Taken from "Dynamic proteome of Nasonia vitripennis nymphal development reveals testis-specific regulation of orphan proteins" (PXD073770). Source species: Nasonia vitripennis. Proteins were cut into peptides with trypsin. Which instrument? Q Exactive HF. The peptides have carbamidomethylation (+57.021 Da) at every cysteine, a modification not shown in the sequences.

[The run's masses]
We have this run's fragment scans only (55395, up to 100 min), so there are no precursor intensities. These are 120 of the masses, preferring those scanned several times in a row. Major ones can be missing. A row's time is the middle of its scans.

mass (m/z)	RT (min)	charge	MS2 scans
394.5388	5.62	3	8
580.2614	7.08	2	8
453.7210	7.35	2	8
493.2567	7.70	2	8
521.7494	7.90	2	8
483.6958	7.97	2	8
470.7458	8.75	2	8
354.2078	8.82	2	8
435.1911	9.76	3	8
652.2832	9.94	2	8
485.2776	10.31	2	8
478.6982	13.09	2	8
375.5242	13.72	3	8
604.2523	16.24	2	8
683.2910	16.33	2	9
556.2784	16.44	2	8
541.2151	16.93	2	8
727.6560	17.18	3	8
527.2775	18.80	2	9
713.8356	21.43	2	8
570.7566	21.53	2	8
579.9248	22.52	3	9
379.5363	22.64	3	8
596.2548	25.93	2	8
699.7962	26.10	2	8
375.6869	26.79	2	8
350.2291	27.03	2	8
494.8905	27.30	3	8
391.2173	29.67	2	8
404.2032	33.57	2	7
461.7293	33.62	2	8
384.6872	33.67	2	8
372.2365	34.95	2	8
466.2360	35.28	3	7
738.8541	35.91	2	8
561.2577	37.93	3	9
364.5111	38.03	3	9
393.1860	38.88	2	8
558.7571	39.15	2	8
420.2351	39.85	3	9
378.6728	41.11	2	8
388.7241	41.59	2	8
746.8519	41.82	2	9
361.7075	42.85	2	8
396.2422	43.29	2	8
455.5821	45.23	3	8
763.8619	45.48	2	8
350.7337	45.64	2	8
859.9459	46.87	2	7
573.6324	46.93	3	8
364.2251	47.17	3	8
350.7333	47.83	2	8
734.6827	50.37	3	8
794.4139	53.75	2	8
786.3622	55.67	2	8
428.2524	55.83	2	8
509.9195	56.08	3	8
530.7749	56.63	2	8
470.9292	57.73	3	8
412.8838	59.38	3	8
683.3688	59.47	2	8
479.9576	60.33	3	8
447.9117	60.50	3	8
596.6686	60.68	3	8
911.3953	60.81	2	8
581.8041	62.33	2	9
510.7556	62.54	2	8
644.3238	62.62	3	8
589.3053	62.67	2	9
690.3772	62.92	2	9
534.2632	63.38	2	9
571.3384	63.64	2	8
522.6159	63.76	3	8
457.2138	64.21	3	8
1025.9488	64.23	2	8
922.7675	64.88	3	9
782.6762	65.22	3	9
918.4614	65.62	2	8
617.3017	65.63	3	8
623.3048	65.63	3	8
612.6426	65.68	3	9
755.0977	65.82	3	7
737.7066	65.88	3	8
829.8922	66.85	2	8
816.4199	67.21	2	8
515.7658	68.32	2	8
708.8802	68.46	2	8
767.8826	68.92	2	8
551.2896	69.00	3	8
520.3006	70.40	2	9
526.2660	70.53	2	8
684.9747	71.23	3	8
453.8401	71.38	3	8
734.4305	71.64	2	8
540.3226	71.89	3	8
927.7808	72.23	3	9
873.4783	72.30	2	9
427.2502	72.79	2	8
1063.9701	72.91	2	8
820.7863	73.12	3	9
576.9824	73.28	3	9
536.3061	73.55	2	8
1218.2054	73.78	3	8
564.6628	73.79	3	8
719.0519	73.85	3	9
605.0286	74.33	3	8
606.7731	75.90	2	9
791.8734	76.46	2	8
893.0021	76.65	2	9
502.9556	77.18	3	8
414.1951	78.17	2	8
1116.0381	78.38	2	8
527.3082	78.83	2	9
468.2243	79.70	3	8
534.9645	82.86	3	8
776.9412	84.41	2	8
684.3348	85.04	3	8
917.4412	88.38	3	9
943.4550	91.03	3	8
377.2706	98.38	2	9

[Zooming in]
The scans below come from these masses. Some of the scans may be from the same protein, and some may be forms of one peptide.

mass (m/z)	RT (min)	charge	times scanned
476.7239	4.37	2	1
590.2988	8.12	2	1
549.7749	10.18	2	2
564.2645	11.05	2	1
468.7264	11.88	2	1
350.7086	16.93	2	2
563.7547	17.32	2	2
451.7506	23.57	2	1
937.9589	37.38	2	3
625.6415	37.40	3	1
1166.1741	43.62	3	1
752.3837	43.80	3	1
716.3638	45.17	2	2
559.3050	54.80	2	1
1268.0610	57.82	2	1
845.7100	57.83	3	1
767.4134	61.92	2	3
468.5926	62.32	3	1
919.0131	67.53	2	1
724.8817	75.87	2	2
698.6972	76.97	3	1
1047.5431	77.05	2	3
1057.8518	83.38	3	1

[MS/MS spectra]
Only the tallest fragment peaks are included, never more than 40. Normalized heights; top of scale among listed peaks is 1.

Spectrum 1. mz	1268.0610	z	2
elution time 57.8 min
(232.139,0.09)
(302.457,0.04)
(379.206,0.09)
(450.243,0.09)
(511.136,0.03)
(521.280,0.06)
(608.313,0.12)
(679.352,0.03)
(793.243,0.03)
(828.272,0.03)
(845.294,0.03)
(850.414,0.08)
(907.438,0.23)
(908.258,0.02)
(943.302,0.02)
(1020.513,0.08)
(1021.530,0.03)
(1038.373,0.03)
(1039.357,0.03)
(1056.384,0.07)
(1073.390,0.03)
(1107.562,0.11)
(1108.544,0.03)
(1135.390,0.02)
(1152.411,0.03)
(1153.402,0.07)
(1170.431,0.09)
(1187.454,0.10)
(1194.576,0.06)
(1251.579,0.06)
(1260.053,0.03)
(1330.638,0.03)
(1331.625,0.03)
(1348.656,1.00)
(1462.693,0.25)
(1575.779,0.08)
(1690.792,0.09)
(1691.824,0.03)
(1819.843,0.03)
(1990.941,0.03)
Call: GGDNNSGNEDLNPGSSLGGNASAAFGR
Estimated probability: 0.99
Not ruled out: nothing close
Source protein: UBX domain-containing protein 4 (A0A7M7G2K5)
Annotation: 232.139 y2, 379.206 y3, 450.243 y4, 521.280 y5, 608.313 y6, 679.352 y7, 850.414 y9, 907.438 y10, 1020.513 y11, 1107.562 y12, 1194.576 y13, 1348.656 y15, 1462.693 y16, 1575.779 y17, 1690.792 y18, 1819.843 y19, 1990.941 y21, 845.294 b9, 1073.390 b11, 1187.454 b12, 1330.638 y15-H2O, 1331.625 y15-NH3, 828.272 b9-NH3, 943.302 b10-NH3, 1056.384 b11-NH3, 1170.431 b12-NH3

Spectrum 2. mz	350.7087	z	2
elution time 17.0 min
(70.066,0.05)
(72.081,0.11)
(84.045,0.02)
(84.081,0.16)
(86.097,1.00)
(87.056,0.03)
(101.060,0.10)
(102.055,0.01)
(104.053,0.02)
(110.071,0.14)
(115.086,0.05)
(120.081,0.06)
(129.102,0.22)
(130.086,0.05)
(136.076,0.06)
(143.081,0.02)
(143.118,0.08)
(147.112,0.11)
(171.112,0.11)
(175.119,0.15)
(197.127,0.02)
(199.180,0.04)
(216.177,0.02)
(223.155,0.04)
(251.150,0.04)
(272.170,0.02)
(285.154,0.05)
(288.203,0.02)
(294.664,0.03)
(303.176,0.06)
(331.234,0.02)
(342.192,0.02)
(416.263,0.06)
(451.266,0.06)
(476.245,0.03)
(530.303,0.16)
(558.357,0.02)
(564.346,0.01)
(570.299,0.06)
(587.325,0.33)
Call: LGNIGAR
Estimated probability: 0.99
Not ruled out: nothing close
Source protein: UBX domain-containing protein 4 (A0A7M7G2K5)
Annotation: 175.119 y1, 303.176 y3, 416.263 y4, 530.303 y5, 587.325 y6, 171.112 b2, 285.154 b3, 570.299 y6-NH3, 143.118 a2, 342.192 precursor-NH3++, 86.097 immonium L/I, 87.056 immonium N

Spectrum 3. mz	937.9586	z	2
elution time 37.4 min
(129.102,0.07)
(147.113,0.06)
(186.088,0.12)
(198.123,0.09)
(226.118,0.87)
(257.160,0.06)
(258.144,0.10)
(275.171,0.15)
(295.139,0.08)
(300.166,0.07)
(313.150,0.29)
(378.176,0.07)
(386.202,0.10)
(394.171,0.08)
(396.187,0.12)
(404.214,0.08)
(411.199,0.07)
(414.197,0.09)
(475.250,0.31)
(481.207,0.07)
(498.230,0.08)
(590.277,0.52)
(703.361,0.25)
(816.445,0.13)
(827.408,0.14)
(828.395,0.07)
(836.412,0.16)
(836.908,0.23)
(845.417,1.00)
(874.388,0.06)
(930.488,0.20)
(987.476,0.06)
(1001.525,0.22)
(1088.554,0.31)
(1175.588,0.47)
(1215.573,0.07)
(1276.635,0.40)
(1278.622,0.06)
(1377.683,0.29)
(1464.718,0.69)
Call: ANPQSTTSSANLIDAEQK
Estimated probability: 0.99
Not ruled out: nothing close
Source protein: UBX domain-containing protein 4 (A0A7M7G2K5)
Annotation: 147.113 y1, 275.171 y2, 404.214 y3, 475.250 y4, 590.277 y5, 703.361 y6, 816.445 y7, 930.488 y8, 1001.525 y9, 1088.554 y10, 1175.588 y11, 1276.635 y12, 1377.683 y13, 1464.718 y14, 845.417 y16++, 186.088 b2, 411.199 b4, 498.230 b5, 874.388 b9, 129.102 y1-H2O, 257.160 y2-H2O, 258.144 y2-NH3, 386.202 y3-H2O, 836.412 y16-H2O++, 836.908 y16-NH3++, 394.171 b4-NH3, 481.207 b5-NH3, 198.123 int. PQ-CO, 226.118 int. PQ, 295.139 int. PQS-H2O, 313.150 int. PQS, 414.197 int. PQST

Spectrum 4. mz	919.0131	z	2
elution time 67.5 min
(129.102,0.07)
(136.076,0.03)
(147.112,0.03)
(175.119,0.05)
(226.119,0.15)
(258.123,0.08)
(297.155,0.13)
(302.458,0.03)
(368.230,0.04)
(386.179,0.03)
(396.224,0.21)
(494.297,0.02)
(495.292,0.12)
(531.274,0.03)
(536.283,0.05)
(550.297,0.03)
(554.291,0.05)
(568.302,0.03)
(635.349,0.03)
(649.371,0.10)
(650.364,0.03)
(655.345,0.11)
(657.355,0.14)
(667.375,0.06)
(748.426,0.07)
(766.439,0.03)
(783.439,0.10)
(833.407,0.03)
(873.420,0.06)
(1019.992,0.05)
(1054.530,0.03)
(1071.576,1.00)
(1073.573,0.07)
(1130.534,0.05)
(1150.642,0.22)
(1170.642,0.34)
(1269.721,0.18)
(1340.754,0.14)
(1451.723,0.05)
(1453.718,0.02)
Call: IGTPQAVVPSLQAGTELR
Estimated probability: 0.90
Not ruled out: nothing close
Source protein: Endoplasmic reticulum junction formation protein lunapark (100123913, A0A7M7H5I9)
Annotation: 175.119 y1, 1071.576 y10, 536.283 y10++, 1170.642 y11, 1269.721 y12, 635.349 y12++, 1340.754 y13, 783.439 y15++, 568.302 b6, 667.375 b7, 766.439 b8, 550.297 b6-H2O, 649.371 b7-H2O, 748.426 b8-H2O, 226.119 int. PQ, 297.155 int. PQA, 396.224 int. PQAV, 495.292 int. PQAVV, 554.291 int. PSLQAG

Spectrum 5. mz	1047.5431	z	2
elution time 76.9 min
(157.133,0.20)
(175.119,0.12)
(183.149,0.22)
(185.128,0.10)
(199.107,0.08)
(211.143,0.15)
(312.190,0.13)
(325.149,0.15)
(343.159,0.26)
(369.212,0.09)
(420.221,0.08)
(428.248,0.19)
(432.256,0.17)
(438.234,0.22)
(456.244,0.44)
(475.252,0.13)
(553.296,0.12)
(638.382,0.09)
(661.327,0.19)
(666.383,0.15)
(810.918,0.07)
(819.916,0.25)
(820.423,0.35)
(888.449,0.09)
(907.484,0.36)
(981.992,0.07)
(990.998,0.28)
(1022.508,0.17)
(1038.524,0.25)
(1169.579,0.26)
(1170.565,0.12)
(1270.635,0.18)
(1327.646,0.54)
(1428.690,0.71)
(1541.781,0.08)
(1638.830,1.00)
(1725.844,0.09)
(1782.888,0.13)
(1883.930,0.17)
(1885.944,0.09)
Call: LPTGSPITGTFDSSSTLGSLR
Estimated probability: 0.99
Not ruled out: nothing close
Source protein: UBX domain-containing protein 4 (A0A7M7G2K5)
Annotation: 175.119 y1, 432.256 y4, 907.484 y9, 1022.508 y10, 1169.579 y11, 1270.635 y12, 1327.646 y13, 1428.690 y14, 1541.781 y15, 1638.830 y16, 819.916 y16++, 1725.844 y17, 1782.888 y18, 1883.930 y19, 990.998 y20++, 211.143 b2, 312.190 b3, 369.212 b4, 456.244 b5, 553.296 b6, 666.383 b7, 810.918 y16-H2O++, 981.992 y20-H2O++, 438.234 b5-H2O, 183.149 a2, 428.248 a5, 638.382 a7, 1038.524 precursor-H2O++, 199.107 int. PT, 343.159 int. PTGS, 820.423 y16++ 13C

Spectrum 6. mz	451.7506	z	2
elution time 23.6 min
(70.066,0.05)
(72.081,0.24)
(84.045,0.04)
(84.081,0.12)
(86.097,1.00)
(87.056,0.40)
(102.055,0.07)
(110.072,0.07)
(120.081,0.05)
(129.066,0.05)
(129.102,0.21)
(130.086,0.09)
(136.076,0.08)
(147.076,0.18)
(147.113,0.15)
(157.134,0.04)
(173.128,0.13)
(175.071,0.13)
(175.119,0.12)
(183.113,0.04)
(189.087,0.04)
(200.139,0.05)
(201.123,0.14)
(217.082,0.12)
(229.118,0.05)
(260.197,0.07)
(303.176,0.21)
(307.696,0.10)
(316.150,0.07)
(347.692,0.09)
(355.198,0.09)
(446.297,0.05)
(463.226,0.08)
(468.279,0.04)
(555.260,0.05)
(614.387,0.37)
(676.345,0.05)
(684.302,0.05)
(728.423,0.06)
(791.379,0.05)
Call: SSNPASVIK
Estimated probability: 0.99
Not ruled out: nothing close
Source protein: UBX domain-containing protein 4 (A0A7M7G2K5)
Annotation: 147.113 y1, 260.197 y2, 446.297 y4, 614.387 y6, 307.696 y6++, 728.423 y7, 175.071 b2, 129.102 y1-H2O, 130.086 y1-NH3, 147.076 a2, 355.198 int. PASV, 468.279 int. PASVI, 70.066 immonium P, 72.081 immonium V, 84.081 immonium K-NH3, 86.097 immonium L/I, 87.056 immonium N

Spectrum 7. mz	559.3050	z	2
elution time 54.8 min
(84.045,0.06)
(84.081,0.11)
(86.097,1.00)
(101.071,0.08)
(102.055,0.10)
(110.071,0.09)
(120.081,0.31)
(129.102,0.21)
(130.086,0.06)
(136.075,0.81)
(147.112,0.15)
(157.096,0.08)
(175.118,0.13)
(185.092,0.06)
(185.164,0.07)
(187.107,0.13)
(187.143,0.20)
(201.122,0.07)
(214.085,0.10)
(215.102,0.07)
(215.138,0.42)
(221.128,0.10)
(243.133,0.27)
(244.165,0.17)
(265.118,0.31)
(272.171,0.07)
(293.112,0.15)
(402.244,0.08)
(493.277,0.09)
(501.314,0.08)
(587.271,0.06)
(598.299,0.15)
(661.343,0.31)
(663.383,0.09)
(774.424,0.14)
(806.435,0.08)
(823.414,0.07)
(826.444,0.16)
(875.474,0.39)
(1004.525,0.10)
Call: IETLCVNLR
Estimated probability: 0.99
Not ruled out: nothing close
Source protein: Short-chain dehydrogenase (A0A7M7QUU8)
Annotation: 175.118 y1, 402.244 y3, 501.314 y4, 661.343 y5, 774.424 y6, 875.474 y7, 1004.525 y8, 243.133 b2, 215.138 a2, 84.045 immonium E-H2O, 86.097 immonium L/I, 102.055 immonium E

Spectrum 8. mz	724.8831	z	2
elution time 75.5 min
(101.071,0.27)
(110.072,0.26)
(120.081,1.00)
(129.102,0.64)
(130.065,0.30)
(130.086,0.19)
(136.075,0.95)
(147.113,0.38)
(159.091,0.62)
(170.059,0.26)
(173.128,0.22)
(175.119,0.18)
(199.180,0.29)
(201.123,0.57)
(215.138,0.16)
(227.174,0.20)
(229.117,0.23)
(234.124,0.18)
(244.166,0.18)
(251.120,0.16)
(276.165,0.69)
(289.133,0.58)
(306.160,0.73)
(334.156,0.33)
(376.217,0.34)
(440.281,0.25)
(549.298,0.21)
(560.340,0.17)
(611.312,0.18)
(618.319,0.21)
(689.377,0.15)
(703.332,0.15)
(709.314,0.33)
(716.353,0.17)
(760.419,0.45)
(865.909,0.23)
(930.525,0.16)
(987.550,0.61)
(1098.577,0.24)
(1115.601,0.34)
Call: WFQGGIAEAIAASK
Estimated probability: 0.99
Not ruled out: nothing close
Source protein: UBX domain-containing protein 4 (A0A7M7G2K5)
Annotation: 147.113 y1, 376.217 y4, 560.340 y6, 689.377 y7, 760.419 y8, 930.525 y10, 987.550 y11, 1115.601 y12, 334.156 b2, 129.102 y1-H2O, 130.086 y1-NH3, 1098.577 y12-NH3, 549.298 y12-H2O++, 306.160 a2, 101.071 immonium Q, 120.081 immonium F, 159.091 immonium W

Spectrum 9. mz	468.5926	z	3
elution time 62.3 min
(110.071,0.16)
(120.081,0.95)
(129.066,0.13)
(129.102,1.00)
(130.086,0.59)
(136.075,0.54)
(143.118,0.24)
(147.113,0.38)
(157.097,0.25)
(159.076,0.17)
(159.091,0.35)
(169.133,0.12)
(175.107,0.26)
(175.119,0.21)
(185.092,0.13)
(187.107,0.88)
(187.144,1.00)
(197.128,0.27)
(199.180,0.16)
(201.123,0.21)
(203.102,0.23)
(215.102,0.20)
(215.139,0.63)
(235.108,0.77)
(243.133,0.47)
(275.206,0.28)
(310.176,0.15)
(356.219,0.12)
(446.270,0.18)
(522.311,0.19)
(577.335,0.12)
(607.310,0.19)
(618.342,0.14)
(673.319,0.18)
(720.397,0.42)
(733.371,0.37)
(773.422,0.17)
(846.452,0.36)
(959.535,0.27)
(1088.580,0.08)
Call: TTIEILDDLDKK
Estimated probability: 0.99
Not ruled out: nothing close
Source protein: Endoplasmic reticulum junction formation protein lunapark (100123913, A0A7M7H5I9)
Annotation: 147.113 y1, 275.206 y2, 618.342 y5, 733.371 y6, 846.452 y7, 959.535 y8, 1088.580 y9, 203.102 b2, 129.102 y1-H2O, 130.086 y1-NH3, 187.107 y3-NH3++, 185.092 b2-H2O, 175.107 a2, 356.219 int. IEI

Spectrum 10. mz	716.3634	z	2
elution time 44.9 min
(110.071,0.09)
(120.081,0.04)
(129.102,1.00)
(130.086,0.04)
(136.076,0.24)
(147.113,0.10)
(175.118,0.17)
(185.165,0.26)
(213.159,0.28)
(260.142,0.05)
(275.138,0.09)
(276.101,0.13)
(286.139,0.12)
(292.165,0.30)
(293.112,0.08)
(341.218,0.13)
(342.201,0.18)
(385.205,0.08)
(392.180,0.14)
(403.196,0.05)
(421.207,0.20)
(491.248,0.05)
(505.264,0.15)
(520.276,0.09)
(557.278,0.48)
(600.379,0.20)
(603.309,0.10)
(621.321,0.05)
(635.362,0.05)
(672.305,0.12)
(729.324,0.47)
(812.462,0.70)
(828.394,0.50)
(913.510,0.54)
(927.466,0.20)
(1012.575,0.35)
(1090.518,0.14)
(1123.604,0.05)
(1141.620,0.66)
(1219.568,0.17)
Call: LVEYVVGDGPNNR
Estimated probability: 0.99
Not ruled out: nothing close
Source protein: Endoplasmic reticulum junction formation protein lunapark (100123913, A0A7M7H5I9)
Annotation: 175.118 y1, 557.278 y5, 672.305 y6, 729.324 y7, 828.394 y8, 927.466 y9, 1090.518 y10, 1219.568 y11, 213.159 b2, 342.201 b3, 505.264 b4, 185.165 a2, 392.180 int. VEY, 491.248 int. VEYV, 136.076 immonium Y
Probable co-eluting peptide: YKEVTPDIQALR (2+, m/z 716.89): 292.165 b2, 421.207 b3, 520.276 b4, 600.379 y5, 621.321 b5, 812.462 y7, 913.510 y8, 1012.575 y9, 1141.620 y10

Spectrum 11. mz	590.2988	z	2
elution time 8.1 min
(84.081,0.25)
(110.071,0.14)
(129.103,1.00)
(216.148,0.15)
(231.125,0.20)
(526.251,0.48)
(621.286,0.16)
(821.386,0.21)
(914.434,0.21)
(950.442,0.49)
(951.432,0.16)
Call: KHEMHLQEK
Estimated probability: 0.90
Not ruled out: nothing close
Source protein: UBX domain-containing protein 4 (A0A7M7G2K5)
Annotation: 914.434 y7, 526.251 b4, 129.103 y1-H2O, 84.081 immonium K-NH3, 110.071 immonium H

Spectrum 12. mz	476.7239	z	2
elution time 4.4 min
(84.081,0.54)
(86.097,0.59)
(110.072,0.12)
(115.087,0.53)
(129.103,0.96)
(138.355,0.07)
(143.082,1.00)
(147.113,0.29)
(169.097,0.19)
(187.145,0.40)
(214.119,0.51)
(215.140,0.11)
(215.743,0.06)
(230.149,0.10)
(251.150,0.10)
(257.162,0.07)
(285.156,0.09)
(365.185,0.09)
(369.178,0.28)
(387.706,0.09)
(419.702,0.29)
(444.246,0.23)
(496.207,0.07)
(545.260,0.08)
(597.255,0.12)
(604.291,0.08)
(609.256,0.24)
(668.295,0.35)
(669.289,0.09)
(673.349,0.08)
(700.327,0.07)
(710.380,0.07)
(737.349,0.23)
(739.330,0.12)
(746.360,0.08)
Call: AAAAATDM[Oxidation]SK
Estimated probability: 0.99
Not ruled out: nothing close
Source protein: UBX domain-containing protein 4 (A0A7M7G2K5)
Annotation: 147.113 y1, 496.207 y4, 597.255 y5, 668.295 y6, 739.330 y7, 143.082 b2, 214.119 b3, 285.156 b4, 129.103 y1-H2O, 604.291 y6-CH4SO, 115.087 a2, 257.162 a4, 84.081 immonium K-NH3

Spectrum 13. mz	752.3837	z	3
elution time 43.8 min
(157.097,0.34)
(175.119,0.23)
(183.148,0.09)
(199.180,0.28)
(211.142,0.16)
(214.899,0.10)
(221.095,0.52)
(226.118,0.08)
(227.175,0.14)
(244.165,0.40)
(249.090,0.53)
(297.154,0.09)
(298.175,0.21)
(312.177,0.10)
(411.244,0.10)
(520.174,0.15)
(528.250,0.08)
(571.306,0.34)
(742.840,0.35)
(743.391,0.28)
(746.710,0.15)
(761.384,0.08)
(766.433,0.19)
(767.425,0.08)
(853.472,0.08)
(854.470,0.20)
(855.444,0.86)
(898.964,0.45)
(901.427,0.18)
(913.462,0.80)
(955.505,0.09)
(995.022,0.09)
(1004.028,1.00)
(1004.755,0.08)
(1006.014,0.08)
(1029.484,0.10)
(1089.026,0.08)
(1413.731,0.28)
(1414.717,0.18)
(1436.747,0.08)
Call: M[Oxidation]TPLSPQAPFKQPSSAPETPK
Estimated probability: 0.90
Not ruled out: nothing close
Source protein: Endoplasmic reticulum junction formation protein lunapark (100123913, A0A7M7H5I9)
Annotation: 244.165 y2, 571.306 y5, 913.462 y9, 1413.731 y13, 855.444 y16++, 898.964 y17++, 955.505 y18++, 1004.028 y19++, 249.090 b2, 995.022 y19-H2O++, 528.250 b5-H2O, 221.095 a2, 746.710 precursor-NH3+++, 183.148 int. PL-CO, 211.142 int. PL, 226.118 int. PQ, 297.154 int. PQA, 298.175 int. PLS

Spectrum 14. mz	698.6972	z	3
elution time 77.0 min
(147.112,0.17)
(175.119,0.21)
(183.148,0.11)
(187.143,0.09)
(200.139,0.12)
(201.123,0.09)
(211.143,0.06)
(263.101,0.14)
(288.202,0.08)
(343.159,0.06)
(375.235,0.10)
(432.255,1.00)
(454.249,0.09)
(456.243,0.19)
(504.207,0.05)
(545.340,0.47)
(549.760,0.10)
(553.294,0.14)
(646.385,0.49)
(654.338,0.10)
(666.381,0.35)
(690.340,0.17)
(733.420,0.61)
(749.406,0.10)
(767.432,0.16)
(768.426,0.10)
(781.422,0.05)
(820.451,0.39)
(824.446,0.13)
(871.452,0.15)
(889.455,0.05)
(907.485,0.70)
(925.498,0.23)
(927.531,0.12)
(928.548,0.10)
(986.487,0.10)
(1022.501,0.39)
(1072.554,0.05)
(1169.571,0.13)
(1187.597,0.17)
The same neutral mass as scan 5, in a different charge state and at about the same time. Shared peaks include scan 5's b5, b6, b7, y1, y4, y9, y10 and y11.
Call: LPTGSPITGTFDSSSTLGSLR
Estimated probability: 0.98
Not ruled out: nothing close
Source protein: UBX domain-containing protein 4 (A0A7M7G2K5)
Annotation: 175.119 y1, 288.202 y2, 375.235 y3, 432.255 y4, 545.340 y5, 646.385 y6, 733.420 y7, 820.451 y8, 907.485 y9, 454.249 y9++, 1022.501 y10, 1169.571 y11, 211.143 b2, 456.243 b5, 553.294 b6, 666.381 b7, 767.432 b8, 824.446 b9, 925.498 b10, 1072.554 b11, 1187.597 b12, 749.406 b8-H2O, 183.148 a2, 201.123 int. SL, 263.101 int. FD, 343.159 int. PTGS

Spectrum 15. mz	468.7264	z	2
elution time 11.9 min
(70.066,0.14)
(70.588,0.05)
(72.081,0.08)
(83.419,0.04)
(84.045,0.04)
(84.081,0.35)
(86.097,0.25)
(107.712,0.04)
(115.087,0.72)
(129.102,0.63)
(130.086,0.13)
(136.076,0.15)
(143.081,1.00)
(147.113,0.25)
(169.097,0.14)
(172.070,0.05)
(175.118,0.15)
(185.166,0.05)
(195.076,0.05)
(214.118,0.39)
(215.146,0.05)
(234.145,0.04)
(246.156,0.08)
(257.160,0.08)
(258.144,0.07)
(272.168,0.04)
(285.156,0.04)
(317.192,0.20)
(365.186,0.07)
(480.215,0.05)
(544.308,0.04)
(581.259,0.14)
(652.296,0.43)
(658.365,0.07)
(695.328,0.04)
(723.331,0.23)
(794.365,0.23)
Compared with scan 12, the neutral mass is about 16.00 Da lighter. Shared peaks include that scan's b2, b3, b4 and y1. Shifted by that mass: scan 12's y4 to 480.215, y5 to 581.259, y6 to 652.296, y7 to 723.331.
Call: AAAAATDMSK
Estimated probability: 0.99
Not ruled out: nothing close
Source protein: UBX domain-containing protein 4 (A0A7M7G2K5)
Annotation: 147.113 y1, 234.145 y2, 365.186 y3, 480.215 y4, 581.259 y5, 652.296 y6, 723.331 y7, 794.365 y8, 143.081 b2, 214.118 b3, 285.156 b4, 129.102 y1-H2O, 130.086 y1-NH3, 115.087 a2, 257.160 a4, 84.081 immonium K-NH3

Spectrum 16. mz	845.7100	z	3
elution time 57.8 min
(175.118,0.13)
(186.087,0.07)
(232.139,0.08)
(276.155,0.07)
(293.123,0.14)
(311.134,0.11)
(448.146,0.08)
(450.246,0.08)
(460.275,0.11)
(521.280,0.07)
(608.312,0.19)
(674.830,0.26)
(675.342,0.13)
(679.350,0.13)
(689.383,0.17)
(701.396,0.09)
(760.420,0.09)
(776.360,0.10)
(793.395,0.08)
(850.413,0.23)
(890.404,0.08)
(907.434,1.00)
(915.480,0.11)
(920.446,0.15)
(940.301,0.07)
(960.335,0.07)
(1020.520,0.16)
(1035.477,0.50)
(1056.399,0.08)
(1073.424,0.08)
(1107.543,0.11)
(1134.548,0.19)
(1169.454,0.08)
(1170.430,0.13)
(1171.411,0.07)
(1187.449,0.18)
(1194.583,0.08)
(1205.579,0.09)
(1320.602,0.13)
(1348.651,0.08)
Same neutral mass as scan 1, at another charge and at about the same time. Recurring here: that scan's y6, y7, y9, y10, y11, y12, y13 and y15.
Call: GGDNNSGNEDLNPGSSLGGNASAAFGR
Estimated probability: 0.99
Not ruled out: nothing close
Source protein: UBX domain-containing protein 4 (A0A7M7G2K5)
Annotation: 175.118 y1, 232.139 y2, 450.246 y4, 521.280 y5, 608.312 y6, 679.350 y7, 793.395 y8, 850.413 y9, 907.434 y10, 1020.520 y11, 1107.543 y12, 1194.583 y13, 1348.651 y15, 674.830 y15++, 960.335 b10, 1187.449 b12, 776.360 y8-NH3, 890.404 y10-NH3, 1169.454 b12-H2O, 1170.430 b12-NH3, 186.087 int. NA

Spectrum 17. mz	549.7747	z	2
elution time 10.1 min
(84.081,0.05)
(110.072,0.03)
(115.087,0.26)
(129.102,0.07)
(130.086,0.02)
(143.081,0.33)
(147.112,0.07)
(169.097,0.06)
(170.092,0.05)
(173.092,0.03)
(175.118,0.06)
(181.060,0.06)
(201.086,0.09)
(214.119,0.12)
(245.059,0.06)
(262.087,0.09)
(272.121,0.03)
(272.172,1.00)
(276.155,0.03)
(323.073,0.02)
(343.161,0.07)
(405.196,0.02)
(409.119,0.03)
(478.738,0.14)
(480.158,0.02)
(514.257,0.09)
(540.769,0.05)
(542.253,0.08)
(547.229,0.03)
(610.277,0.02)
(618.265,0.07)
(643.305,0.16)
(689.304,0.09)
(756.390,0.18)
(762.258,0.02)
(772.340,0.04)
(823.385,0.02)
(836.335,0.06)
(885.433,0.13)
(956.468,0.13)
Call: AAAEITHEEK
Estimated probability: 0.99
Not ruled out: nothing close
Source protein: UBX domain-containing protein 4 (A0A7M7G2K5)
Annotation: 147.112 y1, 276.155 y2, 405.196 y3, 542.253 y4, 643.305 y5, 756.390 y6, 885.433 y7, 956.468 y8, 478.738 y8++, 514.257 y9++, 143.081 b2, 214.119 b3, 343.161 b4, 823.385 b8, 129.102 y1-H2O, 130.086 y1-NH3, 115.087 a2, 540.769 precursor-H2O++, 173.092 int. AE-CO, 201.086 int. AE, 84.081 immonium K-NH3, 110.072 immonium H
Probable co-eluting peptide: NM[Oxidation]M[Oxidation]AACDPR (2+, m/z 549.21): 175.118 y1, 262.087 b2, 272.172 y2, 409.119 b3, 480.158 b4, 547.229 y4, 618.265 y5, 689.304 y6, 836.335 y7

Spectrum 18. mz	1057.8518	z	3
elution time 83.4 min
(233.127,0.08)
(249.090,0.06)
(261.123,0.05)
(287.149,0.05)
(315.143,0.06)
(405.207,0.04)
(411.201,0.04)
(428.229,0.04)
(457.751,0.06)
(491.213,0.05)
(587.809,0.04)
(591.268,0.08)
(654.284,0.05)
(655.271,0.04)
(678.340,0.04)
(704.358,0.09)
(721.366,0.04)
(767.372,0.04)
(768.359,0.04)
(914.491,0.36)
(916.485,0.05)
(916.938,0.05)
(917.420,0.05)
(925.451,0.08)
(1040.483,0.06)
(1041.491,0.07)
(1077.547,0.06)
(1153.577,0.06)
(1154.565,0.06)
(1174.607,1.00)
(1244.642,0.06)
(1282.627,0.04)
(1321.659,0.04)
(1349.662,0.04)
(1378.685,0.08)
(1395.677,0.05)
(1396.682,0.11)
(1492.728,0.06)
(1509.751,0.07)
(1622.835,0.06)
Call: none found

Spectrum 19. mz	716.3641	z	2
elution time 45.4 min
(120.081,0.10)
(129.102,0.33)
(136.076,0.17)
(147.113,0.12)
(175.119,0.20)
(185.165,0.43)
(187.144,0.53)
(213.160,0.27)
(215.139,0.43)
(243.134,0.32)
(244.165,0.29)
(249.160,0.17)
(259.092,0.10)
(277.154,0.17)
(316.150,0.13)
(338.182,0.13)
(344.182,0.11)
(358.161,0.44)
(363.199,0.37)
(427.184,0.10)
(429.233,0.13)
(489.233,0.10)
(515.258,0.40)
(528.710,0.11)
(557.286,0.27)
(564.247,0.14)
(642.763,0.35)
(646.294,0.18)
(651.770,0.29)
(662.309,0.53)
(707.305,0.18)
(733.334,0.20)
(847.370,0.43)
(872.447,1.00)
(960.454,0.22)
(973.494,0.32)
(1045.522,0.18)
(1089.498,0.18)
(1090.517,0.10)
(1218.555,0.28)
The same precursor as scan 10. Shared peaks include that scan's b2, y1, y5 and y10.
Call: LVEYVVGDGPNNR
Estimated probability: 0.90
Not ruled out: nothing close
Source protein: Endoplasmic reticulum junction formation protein lunapark (100123913, A0A7M7H5I9)
Annotation: 175.119 y1, 557.286 y5, 1090.517 y10, 213.160 b2, 185.165 a2, 136.076 immonium Y
Probable co-eluting peptide: TLEELNSMPNER (2+, m/z 716.84): 215.139 b2, 344.182 b3, 515.258 y4, 646.294 y5, 733.334 y6, 847.370 y7, 960.454 y8, 1089.498 y9

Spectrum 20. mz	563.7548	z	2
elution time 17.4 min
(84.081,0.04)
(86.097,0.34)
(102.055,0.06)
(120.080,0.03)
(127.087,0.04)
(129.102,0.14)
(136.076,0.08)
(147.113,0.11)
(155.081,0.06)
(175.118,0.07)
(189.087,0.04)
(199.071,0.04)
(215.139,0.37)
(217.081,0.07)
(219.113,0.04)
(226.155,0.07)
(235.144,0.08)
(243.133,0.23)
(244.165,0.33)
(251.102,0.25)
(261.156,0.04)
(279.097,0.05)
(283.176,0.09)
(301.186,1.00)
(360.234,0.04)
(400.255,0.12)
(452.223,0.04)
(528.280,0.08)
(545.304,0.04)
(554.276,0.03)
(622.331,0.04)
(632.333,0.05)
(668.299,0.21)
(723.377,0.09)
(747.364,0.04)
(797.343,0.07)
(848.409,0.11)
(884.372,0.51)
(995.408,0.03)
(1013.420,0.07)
Call: LESESENYR
Estimated probability: 0.99
Not ruled out: nothing close
Source protein: UBX domain-containing protein 4 (A0A7M7G2K5)
Annotation: 175.118 y1, 452.223 y3, 668.299 y5, 797.343 y6, 884.372 y7, 1013.420 y8, 243.133 b2, 995.408 y8-H2O, 215.139 a2, 86.097 immonium L/I, 102.055 immonium E, 136.076 immonium Y
Probable co-eluting peptide: DYTDSQGVNK (2+, m/z 563.75): 147.113 y1, 261.156 y2, 279.097 b2, 545.304 y5, 632.333 y6, 747.364 y7, 848.409 y8

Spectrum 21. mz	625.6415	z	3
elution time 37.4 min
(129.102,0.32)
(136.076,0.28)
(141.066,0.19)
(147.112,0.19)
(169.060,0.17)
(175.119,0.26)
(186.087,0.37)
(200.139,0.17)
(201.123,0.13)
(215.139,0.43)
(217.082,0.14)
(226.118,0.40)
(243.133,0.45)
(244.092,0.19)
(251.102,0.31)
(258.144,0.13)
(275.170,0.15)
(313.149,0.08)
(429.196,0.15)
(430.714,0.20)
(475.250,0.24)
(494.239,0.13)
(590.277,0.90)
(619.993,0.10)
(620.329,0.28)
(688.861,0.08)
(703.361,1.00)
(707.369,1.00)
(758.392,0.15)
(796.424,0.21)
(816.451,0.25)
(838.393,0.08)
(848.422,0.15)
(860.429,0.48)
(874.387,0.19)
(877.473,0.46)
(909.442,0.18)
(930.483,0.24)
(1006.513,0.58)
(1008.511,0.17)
Same neutral mass as scan 3, at another charge and at about the same time. Recurring here: that scan's b9, y1, y2, y4, y5, y6, y7 and y8.
Call: ANPQSTTSSANLIDAEQK
Estimated probability: 0.99
Not ruled out: nothing close
Source protein: UBX domain-containing protein 4 (A0A7M7G2K5)
Annotation: 147.112 y1, 275.170 y2, 475.250 y4, 590.277 y5, 703.361 y6, 816.451 y7, 930.483 y8, 186.087 b2, 874.387 b9, 129.102 y1-H2O, 258.144 y2-NH3, 169.060 b2-NH3, 313.149 int. PQS
Probable co-eluting peptide: LEEGISSSSALR (2+, m/z 624.83): 175.119 y1, 243.133 b2, 429.196 b4, 707.369 y7, 877.473 y9, 1006.513 y10

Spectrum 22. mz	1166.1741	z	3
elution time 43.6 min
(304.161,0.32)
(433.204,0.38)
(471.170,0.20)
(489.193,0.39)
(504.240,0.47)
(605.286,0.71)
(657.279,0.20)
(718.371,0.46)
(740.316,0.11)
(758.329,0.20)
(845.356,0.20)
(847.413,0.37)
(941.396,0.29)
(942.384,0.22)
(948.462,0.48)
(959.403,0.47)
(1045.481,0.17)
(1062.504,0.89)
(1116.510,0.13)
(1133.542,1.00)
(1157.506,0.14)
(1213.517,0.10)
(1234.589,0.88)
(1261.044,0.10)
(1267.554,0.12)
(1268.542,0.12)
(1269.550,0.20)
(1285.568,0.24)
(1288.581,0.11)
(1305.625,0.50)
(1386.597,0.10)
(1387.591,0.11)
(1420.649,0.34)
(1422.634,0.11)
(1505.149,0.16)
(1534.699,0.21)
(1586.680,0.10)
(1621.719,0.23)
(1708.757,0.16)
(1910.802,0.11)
Call: SQGSEPATSNPTQTAEDSSSNDATANTELTAEER
Estimated probability: 0.99
Not ruled out: nothing close
Source protein: UBX domain-containing protein 4 (A0A7M7G2K5)
Annotation: 304.161 y2, 433.204 y3, 504.240 y4, 605.286 y5, 718.371 y6, 847.413 y7, 948.462 y8, 1062.504 y9, 1133.542 y10, 1234.589 y11, 1305.625 y12, 1420.649 y13, 1534.699 y14, 1621.719 y15, 1708.757 y16, 1910.802 y18, 1269.550 y24++, 489.193 b5, 657.279 b7, 758.329 b8, 845.356 b9, 959.403 b10, 1157.506 b12, 1285.568 b13, 1386.597 b14, 1586.680 b16, 1045.481 y9-NH3, 1116.510 y10-NH3, 1261.044 y24-NH3++, 740.316 b8-H2O, 941.396 b10-H2O, 942.384 b10-NH3, 1267.554 b13-H2O, 1268.542 b13-NH3, 1387.591 b14 13C

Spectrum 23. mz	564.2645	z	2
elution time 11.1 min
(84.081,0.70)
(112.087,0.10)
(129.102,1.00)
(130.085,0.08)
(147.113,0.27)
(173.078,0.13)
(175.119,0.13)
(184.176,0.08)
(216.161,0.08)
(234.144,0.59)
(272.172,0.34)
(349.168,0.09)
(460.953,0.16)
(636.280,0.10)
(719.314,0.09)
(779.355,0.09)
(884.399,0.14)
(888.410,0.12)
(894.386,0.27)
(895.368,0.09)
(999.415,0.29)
Call: KDFTTADDSK
Estimated probability: 0.99
Not ruled out: nothing close
Source protein: UBX domain-containing protein 4 (A0A7M7G2K5)
Annotation: 147.113 y1, 234.144 y2, 349.168 y3, 636.280 y6, 884.399 y8, 999.415 y9, 779.355 b7, 894.386 b8, 129.102 y1-H2O, 130.085 y1-NH3, 719.314 y7-H2O, 84.081 immonium K-NH3

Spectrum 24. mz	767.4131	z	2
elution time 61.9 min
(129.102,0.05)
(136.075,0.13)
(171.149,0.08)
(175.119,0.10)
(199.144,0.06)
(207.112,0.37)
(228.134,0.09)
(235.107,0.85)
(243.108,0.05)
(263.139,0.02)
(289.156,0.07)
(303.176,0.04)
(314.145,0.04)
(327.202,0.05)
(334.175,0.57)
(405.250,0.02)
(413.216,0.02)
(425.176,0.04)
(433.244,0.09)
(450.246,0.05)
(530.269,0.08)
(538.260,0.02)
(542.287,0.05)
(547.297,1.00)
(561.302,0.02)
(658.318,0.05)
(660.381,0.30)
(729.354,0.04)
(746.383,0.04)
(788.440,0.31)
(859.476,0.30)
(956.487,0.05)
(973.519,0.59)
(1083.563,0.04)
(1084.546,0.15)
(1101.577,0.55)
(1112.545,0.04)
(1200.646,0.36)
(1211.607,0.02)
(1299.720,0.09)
Call: AYVVQNAQLPFQR
Estimated probability: 0.99
Not ruled out: nothing close
Source protein: UBX domain-containing protein 4 (A0A7M7G2K5)
Annotation: 175.119 y1, 303.176 y2, 450.246 y3, 547.297 y4, 660.381 y5, 788.440 y6, 859.476 y7, 973.519 y8, 1101.577 y9, 1200.646 y10, 1299.720 y11, 235.107 b2, 334.175 b3, 433.244 b4, 561.302 b5, 746.383 b7, 530.269 y4-NH3, 956.487 y8-NH3, 1084.546 y9-NH3, 658.318 b6-NH3, 729.354 b7-NH3, 207.112 a2, 405.250 a4, 171.149 int. VV-CO, 199.144 int. VV, 228.134 int. VQ, 243.108 int. QN, 263.139 int. YV, 314.145 int. QNA, 327.202 int. VVQ, 413.216 int. VQNA, 136.075 immonium Y

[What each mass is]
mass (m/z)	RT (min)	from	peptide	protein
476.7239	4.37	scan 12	AAAAATDM[Oxidation]SK	UBX domain-containing protein 4 (A0A7M7G2K5)
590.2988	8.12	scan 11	KHEMHLQEK	UBX domain-containing protein 4 (A0A7M7G2K5)
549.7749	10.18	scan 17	AAAEITHEEK	UBX domain-containing protein 4 (A0A7M7G2K5)
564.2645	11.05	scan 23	KDFTTADDSK	UBX domain-containing protein 4 (A0A7M7G2K5)
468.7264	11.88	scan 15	AAAAATDMSK	UBX domain-containing protein 4 (A0A7M7G2K5)
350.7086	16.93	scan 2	LGNIGAR	UBX domain-containing protein 4 (A0A7M7G2K5)
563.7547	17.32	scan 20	LESESENYR	UBX domain-containing protein 4 (A0A7M7G2K5)
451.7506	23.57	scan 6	SSNPASVIK	UBX domain-containing protein 4 (A0A7M7G2K5)
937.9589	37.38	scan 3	ANPQSTTSSANLIDAEQK	UBX domain-containing protein 4 (A0A7M7G2K5)
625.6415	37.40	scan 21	ANPQSTTSSANLIDAEQK	UBX domain-containing protein 4 (A0A7M7G2K5)
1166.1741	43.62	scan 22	SQGSEPATSNPTQTAEDSSSNDATANTELTAEER	UBX domain-containing protein 4 (A0A7M7G2K5)
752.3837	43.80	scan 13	M[Oxidation]TPLSPQAPFKQPSSAPETPK	Endoplasmic reticulum junction formation protein lunapark (A0A7M7H5I9)
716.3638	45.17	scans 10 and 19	LVEYVVGDGPNNR	Endoplasmic reticulum junction formation protein lunapark (A0A7M7H5I9)
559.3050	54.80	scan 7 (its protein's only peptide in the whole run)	IETLCVNLR	Short-chain dehydrogenase (A0A7M7QUU8) (rests on one peptide)
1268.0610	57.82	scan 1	GGDNNSGNEDLNPGSSLGGNASAAFGR	UBX domain-containing protein 4 (A0A7M7G2K5)
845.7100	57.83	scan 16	GGDNNSGNEDLNPGSSLGGNASAAFGR	UBX domain-containing protein 4 (A0A7M7G2K5)
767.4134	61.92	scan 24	AYVVQNAQLPFQR	UBX domain-containing protein 4 (A0A7M7G2K5)
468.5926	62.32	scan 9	TTIEILDDLDKK	Endoplasmic reticulum junction formation protein lunapark (A0A7M7H5I9)
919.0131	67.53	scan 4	IGTPQAVVPSLQAGTELR	Endoplasmic reticulum junction formation protein lunapark (A0A7M7H5I9)
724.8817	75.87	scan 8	WFQGGIAEAIAASK	UBX domain-containing protein 4 (A0A7M7G2K5)
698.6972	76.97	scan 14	LPTGSPITGTFDSSSTLGSLR	UBX domain-containing protein 4 (A0A7M7G2K5)
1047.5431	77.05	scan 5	LPTGSPITGTFDSSSTLGSLR	UBX domain-containing protein 4 (A0A7M7G2K5)
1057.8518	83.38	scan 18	no label	-

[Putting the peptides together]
- Scans 1, 2, 3, 5, 6, 8, 11, 12, 14, 15, 16, 17, 20, 21, 22, 23 and 24: 13 peptides of UBX domain-containing protein 4 (A0A7M7G2K5). These scans cover residues 3-16, 59-67, 114-131, 144-187, 271-279, 296-305, 312-345, 355-364, 384-392 and 428-461 of its 501 residues.
- Scans 4, 9, 10, 13 and 19: 4 peptides of Endoplasmic reticulum junction formation protein lunapark (100123913, A0A7M7H5I9). These scans cover residues 13-24, 146-184 and 253-265 of its 413 residues.